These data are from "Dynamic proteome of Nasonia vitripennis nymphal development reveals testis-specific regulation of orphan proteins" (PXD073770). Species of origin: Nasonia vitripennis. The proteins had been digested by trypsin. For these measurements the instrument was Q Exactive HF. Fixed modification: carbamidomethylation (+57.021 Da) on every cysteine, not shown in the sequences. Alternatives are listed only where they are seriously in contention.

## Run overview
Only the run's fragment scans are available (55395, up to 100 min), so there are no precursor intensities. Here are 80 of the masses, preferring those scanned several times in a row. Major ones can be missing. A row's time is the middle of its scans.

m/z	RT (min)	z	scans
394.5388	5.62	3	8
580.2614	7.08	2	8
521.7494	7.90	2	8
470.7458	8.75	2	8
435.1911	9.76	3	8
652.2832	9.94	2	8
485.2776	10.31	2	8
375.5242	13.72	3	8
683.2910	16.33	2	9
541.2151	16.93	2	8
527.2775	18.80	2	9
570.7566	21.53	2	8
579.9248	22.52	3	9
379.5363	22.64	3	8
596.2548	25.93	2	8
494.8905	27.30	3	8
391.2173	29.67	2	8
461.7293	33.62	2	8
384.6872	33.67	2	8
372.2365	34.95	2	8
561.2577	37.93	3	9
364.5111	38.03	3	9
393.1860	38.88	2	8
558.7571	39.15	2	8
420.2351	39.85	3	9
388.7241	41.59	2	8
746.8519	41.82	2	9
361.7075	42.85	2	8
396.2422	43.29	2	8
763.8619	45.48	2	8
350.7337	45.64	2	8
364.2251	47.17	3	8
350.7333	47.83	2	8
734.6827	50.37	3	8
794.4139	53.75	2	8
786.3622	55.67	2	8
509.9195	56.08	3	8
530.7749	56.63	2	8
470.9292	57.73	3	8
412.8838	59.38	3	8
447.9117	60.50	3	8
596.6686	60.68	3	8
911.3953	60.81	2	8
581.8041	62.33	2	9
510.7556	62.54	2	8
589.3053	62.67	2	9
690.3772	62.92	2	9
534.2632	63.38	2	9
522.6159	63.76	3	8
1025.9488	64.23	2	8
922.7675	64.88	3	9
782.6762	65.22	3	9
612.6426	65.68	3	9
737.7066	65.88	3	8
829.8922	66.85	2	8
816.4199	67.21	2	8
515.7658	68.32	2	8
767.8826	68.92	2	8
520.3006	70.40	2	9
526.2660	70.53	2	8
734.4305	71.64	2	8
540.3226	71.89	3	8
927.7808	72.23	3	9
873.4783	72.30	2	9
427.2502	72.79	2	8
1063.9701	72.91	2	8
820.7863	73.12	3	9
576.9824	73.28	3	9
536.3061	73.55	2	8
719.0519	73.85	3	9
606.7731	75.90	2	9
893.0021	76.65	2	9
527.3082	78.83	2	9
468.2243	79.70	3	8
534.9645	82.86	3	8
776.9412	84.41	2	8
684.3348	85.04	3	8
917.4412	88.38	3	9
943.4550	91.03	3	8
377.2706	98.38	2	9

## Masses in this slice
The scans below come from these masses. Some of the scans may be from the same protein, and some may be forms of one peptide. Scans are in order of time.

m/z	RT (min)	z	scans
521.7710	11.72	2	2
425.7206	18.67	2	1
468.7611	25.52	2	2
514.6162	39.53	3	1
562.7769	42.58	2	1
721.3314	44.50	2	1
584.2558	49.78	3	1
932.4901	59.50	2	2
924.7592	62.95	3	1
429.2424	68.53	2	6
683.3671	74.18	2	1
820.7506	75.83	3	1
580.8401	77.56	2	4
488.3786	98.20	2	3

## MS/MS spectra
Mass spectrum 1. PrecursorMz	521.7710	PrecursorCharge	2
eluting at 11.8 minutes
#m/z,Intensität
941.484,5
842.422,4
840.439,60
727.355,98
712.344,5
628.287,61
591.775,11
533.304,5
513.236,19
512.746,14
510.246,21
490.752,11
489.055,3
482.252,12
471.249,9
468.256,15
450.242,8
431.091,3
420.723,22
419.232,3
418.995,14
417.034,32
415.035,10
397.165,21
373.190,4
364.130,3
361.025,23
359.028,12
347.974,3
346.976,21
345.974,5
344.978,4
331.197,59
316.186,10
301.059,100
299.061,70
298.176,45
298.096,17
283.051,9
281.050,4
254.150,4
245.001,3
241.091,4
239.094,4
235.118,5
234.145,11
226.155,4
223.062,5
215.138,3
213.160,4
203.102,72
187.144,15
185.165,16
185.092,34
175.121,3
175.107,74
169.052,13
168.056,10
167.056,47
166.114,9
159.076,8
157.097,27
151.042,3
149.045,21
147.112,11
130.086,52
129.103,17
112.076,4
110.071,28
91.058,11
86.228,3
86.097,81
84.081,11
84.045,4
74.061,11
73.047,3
Rank 1: TTIVCHPSK (very strong)
Source protein: Presequence protease, mitochondrial (100120144, A0A7M7G4T9)
Annotation: 147.112 y(1); 234.145 y(2); 331.197 y(3); 468.256 y(4); 628.287 y(5); 727.355 y(6); 840.439 y(7); 420.723 y(7)^2; 941.484 y(8); 471.249 y(8)^2; 203.102 b(2); 316.186 b(3); 712.344 b(6); 129.103 y(1)-18; 130.086 y(1)-17; 450.242 y(4)-18; 185.092 b(2)-18; 298.176 b(3)-18; 74.061 a(1); 175.107 a(2); 185.165 internal-IV-28; 187.144 internal-TI-28; 213.160 internal-IV; 215.138 internal-TI; 235.118 internal-HP; 298.096 internal-CH; 373.190 internal-IVC; 397.165 internal-VCH; 510.246 internal-IVCH; 84.081 imm. K-17; 86.097 imm. L/I; 110.071 imm. H

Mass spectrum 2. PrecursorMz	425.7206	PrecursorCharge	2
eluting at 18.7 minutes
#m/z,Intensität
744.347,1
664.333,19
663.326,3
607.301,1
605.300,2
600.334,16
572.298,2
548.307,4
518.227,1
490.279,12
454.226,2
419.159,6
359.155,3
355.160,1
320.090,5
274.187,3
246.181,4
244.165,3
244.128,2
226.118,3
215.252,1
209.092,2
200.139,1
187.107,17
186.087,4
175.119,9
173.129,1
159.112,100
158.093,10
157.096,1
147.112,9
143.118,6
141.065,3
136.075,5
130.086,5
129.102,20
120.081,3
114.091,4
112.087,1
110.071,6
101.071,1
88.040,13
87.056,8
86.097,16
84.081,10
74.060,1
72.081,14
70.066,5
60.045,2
Rank 1: SVGDM[Oxidation]VVK (very strong)
Source protein: Presequence protease, mitochondrial (100120144, A0A7M7G4T9)
Annotation: 147.112 y(1); 246.181 y(2); 664.333 y(6); 187.107 b(2); 244.128 b(3); 359.155 b(4); 129.102 y(1)-18; 130.086 y(1)-17; 600.334 y(6)-64; 226.118 b(3)-18; 60.045 a(1); 159.112 a(2); 157.096 internal-VG; 320.090 internal-GDM[Oxidation]; 419.159 internal-VGDM[Oxidation]; 72.081 imm. V; 84.081 imm. K-17; 88.040 imm. D

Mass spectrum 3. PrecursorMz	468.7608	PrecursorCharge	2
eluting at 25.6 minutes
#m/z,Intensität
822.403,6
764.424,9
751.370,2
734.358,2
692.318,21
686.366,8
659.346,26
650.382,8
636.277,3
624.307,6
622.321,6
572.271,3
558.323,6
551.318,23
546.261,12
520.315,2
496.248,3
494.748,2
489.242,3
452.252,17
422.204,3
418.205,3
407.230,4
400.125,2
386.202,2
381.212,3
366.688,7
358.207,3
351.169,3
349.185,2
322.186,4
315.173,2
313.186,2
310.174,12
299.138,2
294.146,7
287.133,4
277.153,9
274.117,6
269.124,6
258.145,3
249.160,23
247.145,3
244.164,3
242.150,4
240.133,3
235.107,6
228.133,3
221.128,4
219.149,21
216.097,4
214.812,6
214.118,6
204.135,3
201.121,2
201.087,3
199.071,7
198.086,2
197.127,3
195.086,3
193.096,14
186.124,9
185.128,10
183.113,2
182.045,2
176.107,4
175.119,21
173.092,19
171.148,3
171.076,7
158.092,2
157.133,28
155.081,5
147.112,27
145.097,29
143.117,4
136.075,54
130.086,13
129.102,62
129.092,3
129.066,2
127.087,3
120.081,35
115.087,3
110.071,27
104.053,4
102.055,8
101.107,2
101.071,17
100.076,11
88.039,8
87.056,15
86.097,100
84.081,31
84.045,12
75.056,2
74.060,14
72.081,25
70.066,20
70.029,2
Rank 1: ATNVVAAYK (very strong)
Source protein: Presequence protease, mitochondrial (100120144, A0A7M7G4T9)
Annotation: 147.112 y(1); 310.174 y(2); 381.212 y(3); 452.252 y(4); 551.318 y(5); 650.382 y(6); 764.424 y(7); 173.092 b(2); 287.133 b(3); 386.202 b(4); 129.102 y(1)-18; 130.086 y(1)-17; 155.081 b(2)-18; 269.124 b(3)-18; 145.097 a(2); 358.207 a(4); 242.150 internal-VAA; 313.186 internal-NVV; 72.081 imm. V; 74.060 imm. T; 84.081 imm. K-17; 87.056 imm. N; 101.107 imm. K; 136.075 imm. Y

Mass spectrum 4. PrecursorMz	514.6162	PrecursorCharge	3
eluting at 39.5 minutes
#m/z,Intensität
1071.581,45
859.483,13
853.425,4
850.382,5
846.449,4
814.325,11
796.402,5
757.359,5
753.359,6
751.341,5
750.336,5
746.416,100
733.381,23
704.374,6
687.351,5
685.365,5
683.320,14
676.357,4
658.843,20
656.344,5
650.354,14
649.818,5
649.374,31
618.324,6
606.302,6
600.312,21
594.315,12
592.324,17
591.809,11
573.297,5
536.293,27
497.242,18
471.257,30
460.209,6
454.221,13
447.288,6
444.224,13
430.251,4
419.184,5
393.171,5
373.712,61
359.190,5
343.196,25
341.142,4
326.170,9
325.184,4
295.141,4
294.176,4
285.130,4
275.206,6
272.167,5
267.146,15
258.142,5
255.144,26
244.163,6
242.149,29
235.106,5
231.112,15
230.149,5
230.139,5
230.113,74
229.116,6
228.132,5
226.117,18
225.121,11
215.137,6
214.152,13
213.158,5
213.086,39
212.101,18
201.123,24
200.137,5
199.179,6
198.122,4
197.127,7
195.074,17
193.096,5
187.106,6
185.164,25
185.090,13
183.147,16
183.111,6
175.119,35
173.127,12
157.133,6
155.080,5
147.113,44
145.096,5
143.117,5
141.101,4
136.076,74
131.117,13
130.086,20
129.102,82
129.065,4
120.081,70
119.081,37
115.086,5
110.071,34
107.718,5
Rank 1: TQLQPDLPGGPYKK (very strong)
Source protein: NADH dehydrogenase [ubiquinone] 1 alpha subcomplex subunit 7 (A0A7M7PZ20)
Annotation: 147.113 y(1); 275.206 y(2); 649.374 y(6); 325.184 y(6)^2; 746.416 y(7); 373.712 y(7)^2; 430.251 y(8)^2; 1071.581 y(10); 536.293 y(10)^2; 230.113 b(2); 343.196 b(3); 471.257 b(4); 129.102 y(1)-18; 130.086 y(1)-17; 591.809 y(11)-17^2; 212.101 b(2)-18; 213.086 b(2)-17; 326.170 b(3)-17; 454.221 b(4)-17; 155.080 internal-PG; 198.122 internal-QP-28; 201.123 internal-DL-28; 214.152 internal-QL-28; 226.117 internal-QP; 229.116 internal-DL; 242.149 internal-QL; 341.142 internal-QPD; 600.312 internal-PGGPYK; 136.076 imm. Y

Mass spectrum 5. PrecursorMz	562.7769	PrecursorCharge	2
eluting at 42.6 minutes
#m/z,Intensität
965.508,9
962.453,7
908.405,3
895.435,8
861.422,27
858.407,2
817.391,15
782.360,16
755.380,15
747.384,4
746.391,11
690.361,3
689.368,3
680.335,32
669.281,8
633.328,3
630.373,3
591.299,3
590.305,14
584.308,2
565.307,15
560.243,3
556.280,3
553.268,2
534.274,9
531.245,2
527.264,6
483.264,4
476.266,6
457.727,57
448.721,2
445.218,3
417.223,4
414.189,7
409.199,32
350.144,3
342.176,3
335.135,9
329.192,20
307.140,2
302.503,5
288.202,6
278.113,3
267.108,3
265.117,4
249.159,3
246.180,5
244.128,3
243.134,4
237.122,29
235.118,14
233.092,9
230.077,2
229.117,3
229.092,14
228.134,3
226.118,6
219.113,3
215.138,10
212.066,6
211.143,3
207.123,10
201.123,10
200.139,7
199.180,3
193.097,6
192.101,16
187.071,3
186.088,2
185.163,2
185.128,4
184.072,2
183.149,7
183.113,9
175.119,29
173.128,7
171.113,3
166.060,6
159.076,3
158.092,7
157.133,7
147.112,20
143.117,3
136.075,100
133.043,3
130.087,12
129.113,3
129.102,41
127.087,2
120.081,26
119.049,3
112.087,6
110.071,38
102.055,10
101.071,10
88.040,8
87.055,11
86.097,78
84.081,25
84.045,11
Rank 1: [Gln->pyro-Glu]-QVPHDYNLR (very strong)
Source protein: Presequence protease, mitochondrial (100120144, A0A7M7G4T9)
Annotation: 175.119 y(1); 288.202 y(2); 565.307 y(4); 680.335 y(5); 817.391 y(6); 409.199 y(6)^2; 457.727 y(7)^2; 445.218 b(4); 560.243 b(5); 158.092 y(1)-17; 448.721 y(7)-18^2; 193.097 b(2)-18; 84.045 a(1); 183.113 a(2); 417.223 a(4); 200.139 internal-NL-28; 207.123 internal-PH-28; 228.134 internal-NL; 235.118 internal-PH; 278.113 internal-YN; 350.144 internal-PHD; 86.097 imm. L/I; 87.055 imm. N; 88.040 imm. D; 101.071 imm. Q; 110.071 imm. H; 112.087 imm. R-17; 129.113 imm. R; 136.075 imm. Y

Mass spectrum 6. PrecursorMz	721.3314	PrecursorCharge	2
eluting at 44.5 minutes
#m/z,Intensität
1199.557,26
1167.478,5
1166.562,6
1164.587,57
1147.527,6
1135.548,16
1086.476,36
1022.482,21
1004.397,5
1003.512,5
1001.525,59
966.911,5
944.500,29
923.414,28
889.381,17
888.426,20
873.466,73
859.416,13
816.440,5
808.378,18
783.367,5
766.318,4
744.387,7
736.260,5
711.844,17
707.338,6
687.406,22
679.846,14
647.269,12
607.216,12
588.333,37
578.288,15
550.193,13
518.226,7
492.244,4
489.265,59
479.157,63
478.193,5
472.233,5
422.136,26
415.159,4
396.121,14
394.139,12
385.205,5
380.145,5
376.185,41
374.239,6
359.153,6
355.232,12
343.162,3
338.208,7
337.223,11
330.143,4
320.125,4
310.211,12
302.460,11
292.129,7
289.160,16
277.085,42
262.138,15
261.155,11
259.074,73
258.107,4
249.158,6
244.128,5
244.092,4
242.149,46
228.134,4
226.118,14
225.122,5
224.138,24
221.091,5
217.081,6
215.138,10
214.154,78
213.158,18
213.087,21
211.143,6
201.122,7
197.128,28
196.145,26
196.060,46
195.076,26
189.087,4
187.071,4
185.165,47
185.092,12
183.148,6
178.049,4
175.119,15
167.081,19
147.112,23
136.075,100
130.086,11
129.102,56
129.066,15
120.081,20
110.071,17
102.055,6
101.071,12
Rank 1: no peptide assigned
Part of the spectrum fits: EM[Oxidation]YGAGEVVLNDK (2+), giving 147.112 y(1); 262.138 y(2); 277.085 b(2); 376.185 y(3); 489.265 y(4); 588.333 y(5); 687.406 y(6); 816.440 y(7); 873.466 y(8); 944.500 y(9); 1001.525 y(10); 1164.587 y(11)

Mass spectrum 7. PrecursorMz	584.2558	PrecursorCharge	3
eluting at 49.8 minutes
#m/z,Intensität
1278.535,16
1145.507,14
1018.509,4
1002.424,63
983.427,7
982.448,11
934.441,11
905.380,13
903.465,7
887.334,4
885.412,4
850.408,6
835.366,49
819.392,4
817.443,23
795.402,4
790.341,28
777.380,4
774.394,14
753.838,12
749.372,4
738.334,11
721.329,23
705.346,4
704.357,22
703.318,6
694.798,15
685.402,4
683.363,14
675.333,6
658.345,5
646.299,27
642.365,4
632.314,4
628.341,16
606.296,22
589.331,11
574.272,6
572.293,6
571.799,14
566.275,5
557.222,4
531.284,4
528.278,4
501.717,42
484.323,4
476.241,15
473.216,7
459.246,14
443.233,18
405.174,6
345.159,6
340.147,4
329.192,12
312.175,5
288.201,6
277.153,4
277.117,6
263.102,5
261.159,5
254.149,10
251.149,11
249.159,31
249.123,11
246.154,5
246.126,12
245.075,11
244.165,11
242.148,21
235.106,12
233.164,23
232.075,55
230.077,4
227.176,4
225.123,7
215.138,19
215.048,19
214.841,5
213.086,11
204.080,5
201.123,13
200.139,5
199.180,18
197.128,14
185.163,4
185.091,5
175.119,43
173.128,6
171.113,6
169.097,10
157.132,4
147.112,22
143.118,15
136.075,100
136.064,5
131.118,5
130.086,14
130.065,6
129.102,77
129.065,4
Rank 1: ACIQFEPDSEDFHR (very strong)
Source protein: 28S ribosomal protein S22, mitochondrial (A0A7M7R175)
Annotation: 175.119 y(1); 312.175 y(2); 459.246 y(3); 574.272 y(4); 703.318 y(5); 790.341 y(6); 905.380 y(7); 1002.424 y(8); 501.717 y(8)^2; 1278.535 y(10); 232.075 b(2); 345.159 b(3); 473.216 b(4); 694.798 y(11)-18^2; 204.080 a(2); 405.174 internal-QFE

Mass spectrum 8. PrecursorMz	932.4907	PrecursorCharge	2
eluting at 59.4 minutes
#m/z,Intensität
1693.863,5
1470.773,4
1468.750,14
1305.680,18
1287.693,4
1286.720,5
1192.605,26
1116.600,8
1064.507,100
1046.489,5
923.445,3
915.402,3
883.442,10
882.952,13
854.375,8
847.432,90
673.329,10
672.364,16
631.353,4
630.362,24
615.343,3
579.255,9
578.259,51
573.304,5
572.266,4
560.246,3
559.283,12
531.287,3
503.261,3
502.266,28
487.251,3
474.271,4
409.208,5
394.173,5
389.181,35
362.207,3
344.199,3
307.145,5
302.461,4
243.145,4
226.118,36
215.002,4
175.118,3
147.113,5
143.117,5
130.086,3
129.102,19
Rank 1: VAPQYLKPLFEPSSCK (very strong)
Source protein: Presequence protease, mitochondrial (100120144, A0A7M7G4T9)
Annotation: 147.113 y(1); 307.145 y(2); 394.173 y(3); 578.259 y(5); 854.375 y(7); 1064.507 y(9); 1192.605 y(10); 1305.680 y(11); 1468.750 y(12); 1693.863 y(14); 847.432 y(14)^2; 882.952 y(15)^2; 559.283 b(5); 672.364 b(6); 1286.720 b(11); 1470.773 b(13); 129.102 y(1)-18; 130.086 y(1)-17; 560.246 y(5)-18; 1046.489 y(9)-18; 1287.693 y(11)-18; 143.117 a(2); 226.118 internal-PQ; 389.181 internal-PQY; 487.251 internal-PLFE; 502.266 internal-PQYL; 630.362 internal-PQYLK

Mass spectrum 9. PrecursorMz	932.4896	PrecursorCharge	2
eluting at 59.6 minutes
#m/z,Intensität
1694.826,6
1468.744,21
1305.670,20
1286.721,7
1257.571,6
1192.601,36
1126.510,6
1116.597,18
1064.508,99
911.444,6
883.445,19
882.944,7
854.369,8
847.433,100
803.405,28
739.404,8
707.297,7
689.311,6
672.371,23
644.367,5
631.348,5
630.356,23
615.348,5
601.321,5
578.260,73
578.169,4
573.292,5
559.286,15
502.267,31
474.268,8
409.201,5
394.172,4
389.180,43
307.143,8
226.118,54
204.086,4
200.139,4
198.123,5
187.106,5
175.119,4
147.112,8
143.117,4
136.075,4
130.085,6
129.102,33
Same precursor as scan 8 and at about the same time. Recurring here: that scan's y(5), y(7), y(9), y(10), y(11), y(12), y(14)^2 and y(15)^2.
Rank 1: VAPQYLKPLFEPSSCK (very strong)
Source protein: Presequence protease, mitochondrial (100120144, A0A7M7G4T9)
Annotation: 147.112 y(1); 307.143 y(2); 394.172 y(3); 578.260 y(5); 707.297 y(6); 854.369 y(7); 1064.508 y(9); 1192.601 y(10); 1305.670 y(11); 1468.744 y(12); 847.433 y(14)^2; 882.944 y(15)^2; 559.286 b(5); 672.371 b(6); 1286.721 b(11); 129.102 y(1)-18; 130.085 y(1)-17; 143.117 a(2); 198.123 internal-PQ-28; 226.118 internal-PQ; 389.180 internal-PQY; 502.267 internal-PQYL; 630.356 internal-PQYLK; 136.075 imm. Y

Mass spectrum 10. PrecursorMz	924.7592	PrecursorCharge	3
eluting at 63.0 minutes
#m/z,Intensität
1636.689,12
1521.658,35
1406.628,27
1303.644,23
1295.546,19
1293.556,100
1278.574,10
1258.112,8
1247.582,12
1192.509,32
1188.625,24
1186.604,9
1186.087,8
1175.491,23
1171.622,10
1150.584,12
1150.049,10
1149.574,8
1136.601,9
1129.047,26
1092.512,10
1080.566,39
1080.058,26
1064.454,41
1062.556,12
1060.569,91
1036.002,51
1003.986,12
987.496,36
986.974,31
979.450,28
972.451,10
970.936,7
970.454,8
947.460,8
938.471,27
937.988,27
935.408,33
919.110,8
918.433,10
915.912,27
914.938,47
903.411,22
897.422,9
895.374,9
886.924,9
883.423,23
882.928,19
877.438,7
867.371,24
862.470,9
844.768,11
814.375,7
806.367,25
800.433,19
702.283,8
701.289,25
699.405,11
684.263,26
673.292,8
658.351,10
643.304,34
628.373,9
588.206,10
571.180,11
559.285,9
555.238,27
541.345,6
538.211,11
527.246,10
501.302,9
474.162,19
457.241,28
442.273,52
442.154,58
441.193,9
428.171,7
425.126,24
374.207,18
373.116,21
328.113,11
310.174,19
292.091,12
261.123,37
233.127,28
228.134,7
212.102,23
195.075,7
Rank 1: CPDTNILEGPM[Oxidation]SHDQPTYASVPGIR with an M+1 precursor (strong)
Source protein: Uncharacterized protein (A0A7M7IMZ6)
Annotation: 442.273 y(4); 541.345 y(5); 628.373 y(6); 699.405 y(7); 862.470 y(8); 1060.569 y(10); 1188.625 y(11); 1303.644 y(12); 914.938 y(17)^2; 979.450 y(18)^2; 1036.002 y(19)^2; 1149.574 y(21)^2; 373.116 b(3); 474.162 b(4); 588.206 b(5); 701.289 b(6); 814.375 b(7); 1171.622 y(11)-17; 882.928 y(17)-64^2; 970.454 y(18)-18^2; 970.936 y(18)-17^2; 571.180 b(5)-17; 684.263 b(6)-17; 673.292 a(6); 918.433 parent-18^3; 883.423 y(17)-64^2+i

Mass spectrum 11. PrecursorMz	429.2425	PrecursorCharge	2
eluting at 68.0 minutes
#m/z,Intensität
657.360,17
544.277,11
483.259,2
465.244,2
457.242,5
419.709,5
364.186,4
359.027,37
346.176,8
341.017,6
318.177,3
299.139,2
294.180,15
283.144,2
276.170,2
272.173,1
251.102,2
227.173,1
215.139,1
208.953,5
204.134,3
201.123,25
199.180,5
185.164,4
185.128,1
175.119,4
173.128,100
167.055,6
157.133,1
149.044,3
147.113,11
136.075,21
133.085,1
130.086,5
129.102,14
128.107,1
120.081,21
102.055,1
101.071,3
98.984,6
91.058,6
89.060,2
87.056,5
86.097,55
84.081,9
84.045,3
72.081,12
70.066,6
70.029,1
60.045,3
Rank 1: SLLSYFK (very strong)
Source protein: Presequence protease, mitochondrial (100120144, A0A7M7G4T9)
Annotation: 147.113 y(1); 294.180 y(2); 457.242 y(3); 544.277 y(4); 657.360 y(5); 201.123 b(2); 129.102 y(1)-18; 130.086 y(1)-17; 276.170 y(2)-18; 60.045 a(1); 173.128 a(2); 199.180 internal-LL-28; 227.173 internal-LL; 251.102 internal-SY; 346.176 internal-LSY-18; 364.186 internal-LSY; 84.081 imm. K-17; 86.097 imm. L/I; 120.081 imm. F; 136.075 imm. Y

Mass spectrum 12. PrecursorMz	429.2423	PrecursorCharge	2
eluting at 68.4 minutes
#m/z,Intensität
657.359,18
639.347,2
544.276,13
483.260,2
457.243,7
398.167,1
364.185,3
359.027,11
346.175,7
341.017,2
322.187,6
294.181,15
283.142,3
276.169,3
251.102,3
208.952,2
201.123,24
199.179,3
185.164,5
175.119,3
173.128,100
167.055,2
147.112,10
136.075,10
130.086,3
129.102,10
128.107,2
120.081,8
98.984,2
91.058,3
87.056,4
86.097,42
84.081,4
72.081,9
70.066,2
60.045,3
The same precursor as scan 11 and at about the same time. Recurring here: scan 11's b(2), y(1), y(2), y(3), y(4) and y(5).
Rank 1: SLLSYFK (very strong)
Source protein: Presequence protease, mitochondrial (100120144, A0A7M7G4T9)
Annotation: 147.112 y(1); 294.181 y(2); 457.243 y(3); 544.276 y(4); 657.359 y(5); 201.123 b(2); 129.102 y(1)-18; 130.086 y(1)-17; 276.169 y(2)-18; 639.347 y(5)-18; 60.045 a(1); 173.128 a(2); 251.102 internal-SY; 346.175 internal-LSY-18; 364.185 internal-LSY; 398.167 internal-SYF; 84.081 imm. K-17; 86.097 imm. L/I; 120.081 imm. F; 136.075 imm. Y

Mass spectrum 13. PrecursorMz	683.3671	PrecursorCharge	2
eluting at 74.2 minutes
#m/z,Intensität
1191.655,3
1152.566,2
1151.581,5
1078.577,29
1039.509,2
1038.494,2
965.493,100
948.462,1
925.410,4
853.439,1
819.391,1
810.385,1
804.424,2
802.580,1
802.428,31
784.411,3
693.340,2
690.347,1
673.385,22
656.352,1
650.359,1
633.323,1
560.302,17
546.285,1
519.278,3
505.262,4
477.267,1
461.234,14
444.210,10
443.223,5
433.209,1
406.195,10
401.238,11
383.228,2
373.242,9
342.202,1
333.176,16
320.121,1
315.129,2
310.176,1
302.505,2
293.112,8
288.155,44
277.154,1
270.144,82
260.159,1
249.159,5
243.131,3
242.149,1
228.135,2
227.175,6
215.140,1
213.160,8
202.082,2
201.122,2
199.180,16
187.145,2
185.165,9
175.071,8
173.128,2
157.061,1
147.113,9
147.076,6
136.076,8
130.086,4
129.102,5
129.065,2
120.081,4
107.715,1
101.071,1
Rank 1: SSLIYEIVQGEK (very strong)
Source protein: Presequence protease, mitochondrial (100120144, A0A7M7G4T9)
Annotation: 147.113 y(1); 333.176 y(3); 461.234 y(4); 560.302 y(5); 673.385 y(6); 802.428 y(7); 965.493 y(8); 1078.577 y(9); 1191.655 y(10); 175.071 b(2); 288.155 b(3); 401.238 b(4); 693.340 b(6); 129.102 y(1)-18; 130.086 y(1)-17; 443.223 y(4)-18; 444.210 y(4)-17; 784.411 y(7)-18; 948.462 y(8)-17; 157.061 b(2)-18; 270.144 b(3)-18; 383.228 b(4)-18; 147.076 a(2); 260.159 a(3); 373.242 a(4); 173.128 internal-SL-28; 185.165 internal-IV-28; 199.180 internal-LI-28; 201.122 internal-SL; 213.160 internal-IV; 215.140 internal-EI-28; 227.175 internal-LI; 228.135 internal-VQ; 243.131 internal-EI; 249.159 internal-IY-28; 277.154 internal-IY; 293.112 internal-YE; 315.129 internal-QGE; 342.202 internal-EIV; 406.195 internal-IYE; 477.267 internal-SLIY; 505.262 internal-YEIV; 519.278 internal-LIYE; 101.071 imm. Q; 136.076 imm. Y

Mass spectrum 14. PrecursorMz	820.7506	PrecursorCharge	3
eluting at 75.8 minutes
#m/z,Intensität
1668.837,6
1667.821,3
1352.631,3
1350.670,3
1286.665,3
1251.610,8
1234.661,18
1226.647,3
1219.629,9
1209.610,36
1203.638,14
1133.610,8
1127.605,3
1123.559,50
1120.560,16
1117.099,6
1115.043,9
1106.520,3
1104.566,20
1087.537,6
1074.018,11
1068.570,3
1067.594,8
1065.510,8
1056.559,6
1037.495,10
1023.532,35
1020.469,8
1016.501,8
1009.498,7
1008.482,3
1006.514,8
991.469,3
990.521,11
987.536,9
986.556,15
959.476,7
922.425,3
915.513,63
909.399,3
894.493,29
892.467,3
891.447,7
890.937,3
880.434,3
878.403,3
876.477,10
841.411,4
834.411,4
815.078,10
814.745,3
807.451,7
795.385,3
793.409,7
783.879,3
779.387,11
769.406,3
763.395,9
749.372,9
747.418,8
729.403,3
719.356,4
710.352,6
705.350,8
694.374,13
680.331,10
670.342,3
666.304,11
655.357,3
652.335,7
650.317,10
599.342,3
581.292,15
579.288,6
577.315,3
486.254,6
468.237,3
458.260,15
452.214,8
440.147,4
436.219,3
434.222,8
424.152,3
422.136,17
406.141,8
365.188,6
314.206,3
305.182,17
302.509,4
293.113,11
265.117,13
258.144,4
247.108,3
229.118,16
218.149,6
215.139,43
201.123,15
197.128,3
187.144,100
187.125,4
Rank 1: TIVDNHLSENKWESLLFESAK (very strong)
Source protein: Presequence protease, mitochondrial (100120144, A0A7M7G4T9)
Annotation: 218.149 y(2); 305.182 y(3); 434.222 y(4); 581.292 y(5); 694.374 y(6); 807.451 y(7); 894.493 y(8); 1023.532 y(9); 1209.610 y(10); 1667.821 y(14); 834.411 y(14)^2; 959.476 y(16)^2; 1016.501 y(17)^2; 1074.018 y(18)^2; 749.372 y(19)^3; 215.139 b(2); 314.206 b(3); 680.331 b(6); 793.409 b(7); 1009.498 b(9); 719.356 b(12)^2; 783.879 b(13)^2; 201.123 y(2)-17; 876.477 y(8)-18; 1006.514 y(9)-17; 1065.510 y(18)-17^2; 1115.043 y(19)-17^2; 197.128 b(2)-18; 991.469 b(9)-18; 1106.520 b(10)-17; 710.352 b(12)-18^2; 187.144 a(2); 652.335 a(6); 814.745 parent-18^3; 815.078 parent-17^3; 1668.837 y(14)+i

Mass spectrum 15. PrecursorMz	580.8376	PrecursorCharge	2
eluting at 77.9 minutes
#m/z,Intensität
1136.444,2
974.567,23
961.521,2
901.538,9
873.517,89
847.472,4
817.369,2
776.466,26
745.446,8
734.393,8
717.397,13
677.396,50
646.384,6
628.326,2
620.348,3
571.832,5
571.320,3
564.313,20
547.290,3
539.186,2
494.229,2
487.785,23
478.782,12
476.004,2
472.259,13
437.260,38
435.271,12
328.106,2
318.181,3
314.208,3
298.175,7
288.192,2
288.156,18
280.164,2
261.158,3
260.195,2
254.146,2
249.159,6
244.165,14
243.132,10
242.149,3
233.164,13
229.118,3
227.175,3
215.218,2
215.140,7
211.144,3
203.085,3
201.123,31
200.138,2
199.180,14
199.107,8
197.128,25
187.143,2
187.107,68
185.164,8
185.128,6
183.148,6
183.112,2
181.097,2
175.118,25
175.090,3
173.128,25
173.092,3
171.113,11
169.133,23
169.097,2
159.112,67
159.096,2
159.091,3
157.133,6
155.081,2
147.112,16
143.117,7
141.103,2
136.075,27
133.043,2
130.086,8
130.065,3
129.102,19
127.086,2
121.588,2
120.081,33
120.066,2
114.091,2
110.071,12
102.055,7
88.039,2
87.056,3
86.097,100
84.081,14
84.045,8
Rank 1: SVTPVIEFLR (very strong)
Source protein: NADH dehydrogenase [ubiquinone] 1 alpha subcomplex subunit 7 (A0A7M7PZ20)
Annotation: 175.118 y(1); 435.271 y(3); 564.313 y(4); 677.396 y(5); 776.466 y(6); 873.517 y(7); 437.260 y(7)^2; 974.567 y(8); 487.785 y(8)^2; 187.107 b(2); 288.156 b(3); 547.290 y(4)-17; 478.782 y(8)-18^2; 169.097 b(2)-18; 159.112 a(2); 571.832 parent-18^2; 169.133 internal-PV-28; 171.113 internal-TP-28; 181.097 internal-TP-18; 197.128 internal-PV; 199.107 internal-TP; 215.140 internal-IE-28; 233.164 internal-FL-28; 243.132 internal-IE; 261.158 internal-FL; 280.164 internal-VTP-18; 298.175 internal-VTP; 84.045 imm. E-18; 86.097 imm. L/I; 102.055 imm. E; 120.081 imm. F
Another precursor seems to contribute: SIIIYVPMPK (2+), giving 147.112 y(1); 201.123 b(2); 244.165 y(2); 314.208 b(3); 472.259 y(4); 734.393 y(6); 847.472 y(7)

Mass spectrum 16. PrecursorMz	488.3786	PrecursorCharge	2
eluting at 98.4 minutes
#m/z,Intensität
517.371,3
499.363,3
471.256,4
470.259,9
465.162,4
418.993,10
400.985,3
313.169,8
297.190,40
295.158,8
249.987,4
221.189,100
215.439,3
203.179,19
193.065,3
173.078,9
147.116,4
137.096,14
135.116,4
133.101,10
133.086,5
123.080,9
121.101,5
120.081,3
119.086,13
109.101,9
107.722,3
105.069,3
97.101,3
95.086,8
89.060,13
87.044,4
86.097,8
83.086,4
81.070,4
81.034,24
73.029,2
Rank 1: not identified

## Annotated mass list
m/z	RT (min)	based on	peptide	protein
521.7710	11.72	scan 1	TTIVCHPSK	Presequence protease, mitochondrial (A0A7M7G4T9)
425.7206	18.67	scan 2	SVGDM[Oxidation]VVK	Presequence protease, mitochondrial (A0A7M7G4T9)
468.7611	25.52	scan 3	ATNVVAAYK	Presequence protease, mitochondrial (A0A7M7G4T9)
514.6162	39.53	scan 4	TQLQPDLPGGPYKK	NADH dehydrogenase [ubiquinone] 1 alpha subcomplex subunit 7 (A0A7M7PZ20)
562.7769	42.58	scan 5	[Gln->pyro-Glu]-QVPHDYNLR	Presequence protease, mitochondrial (A0A7M7G4T9)
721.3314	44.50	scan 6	unknown	-
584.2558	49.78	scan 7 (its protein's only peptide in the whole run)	ACIQFEPDSEDFHR	28S ribosomal protein S22, mitochondrial (A0A7M7R175) (rests on one peptide)
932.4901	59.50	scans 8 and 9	VAPQYLKPLFEPSSCK	Presequence protease, mitochondrial (A0A7M7G4T9)
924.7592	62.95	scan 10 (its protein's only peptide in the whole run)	CPDTNILEGPM[Oxidation]SHDQPTYASVPGIR with an M+1 precursor	Uncharacterized protein (A0A7M7IMZ6) (rests on one peptide)
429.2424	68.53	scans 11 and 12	SLLSYFK	Presequence protease, mitochondrial (A0A7M7G4T9)
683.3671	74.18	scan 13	SSLIYEIVQGEK	Presequence protease, mitochondrial (A0A7M7G4T9)
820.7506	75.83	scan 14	TIVDNHLSENKWESLLFESAK	Presequence protease, mitochondrial (A0A7M7G4T9)
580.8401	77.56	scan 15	SVTPVIEFLR	NADH dehydrogenase [ubiquinone] 1 alpha subcomplex subunit 7 (A0A7M7PZ20)
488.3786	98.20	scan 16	unknown	-

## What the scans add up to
- Scans 1, 2, 3, 5, 8, 9, 11, 12, 13 and 14: 8 peptides of Presequence protease, mitochondrial (100120144, A0A7M7G4T9). These scans cover residues 886-894, 898-954 and 970-994 of its 1023 residues.
- Scans 4 and 15: 2 peptides of NADH dehydrogenase [ubiquinone] 1 alpha subcomplex subunit 7 (A0A7M7PZ20). These scans cover residues 9-18 and 41-54 of its 126 residues.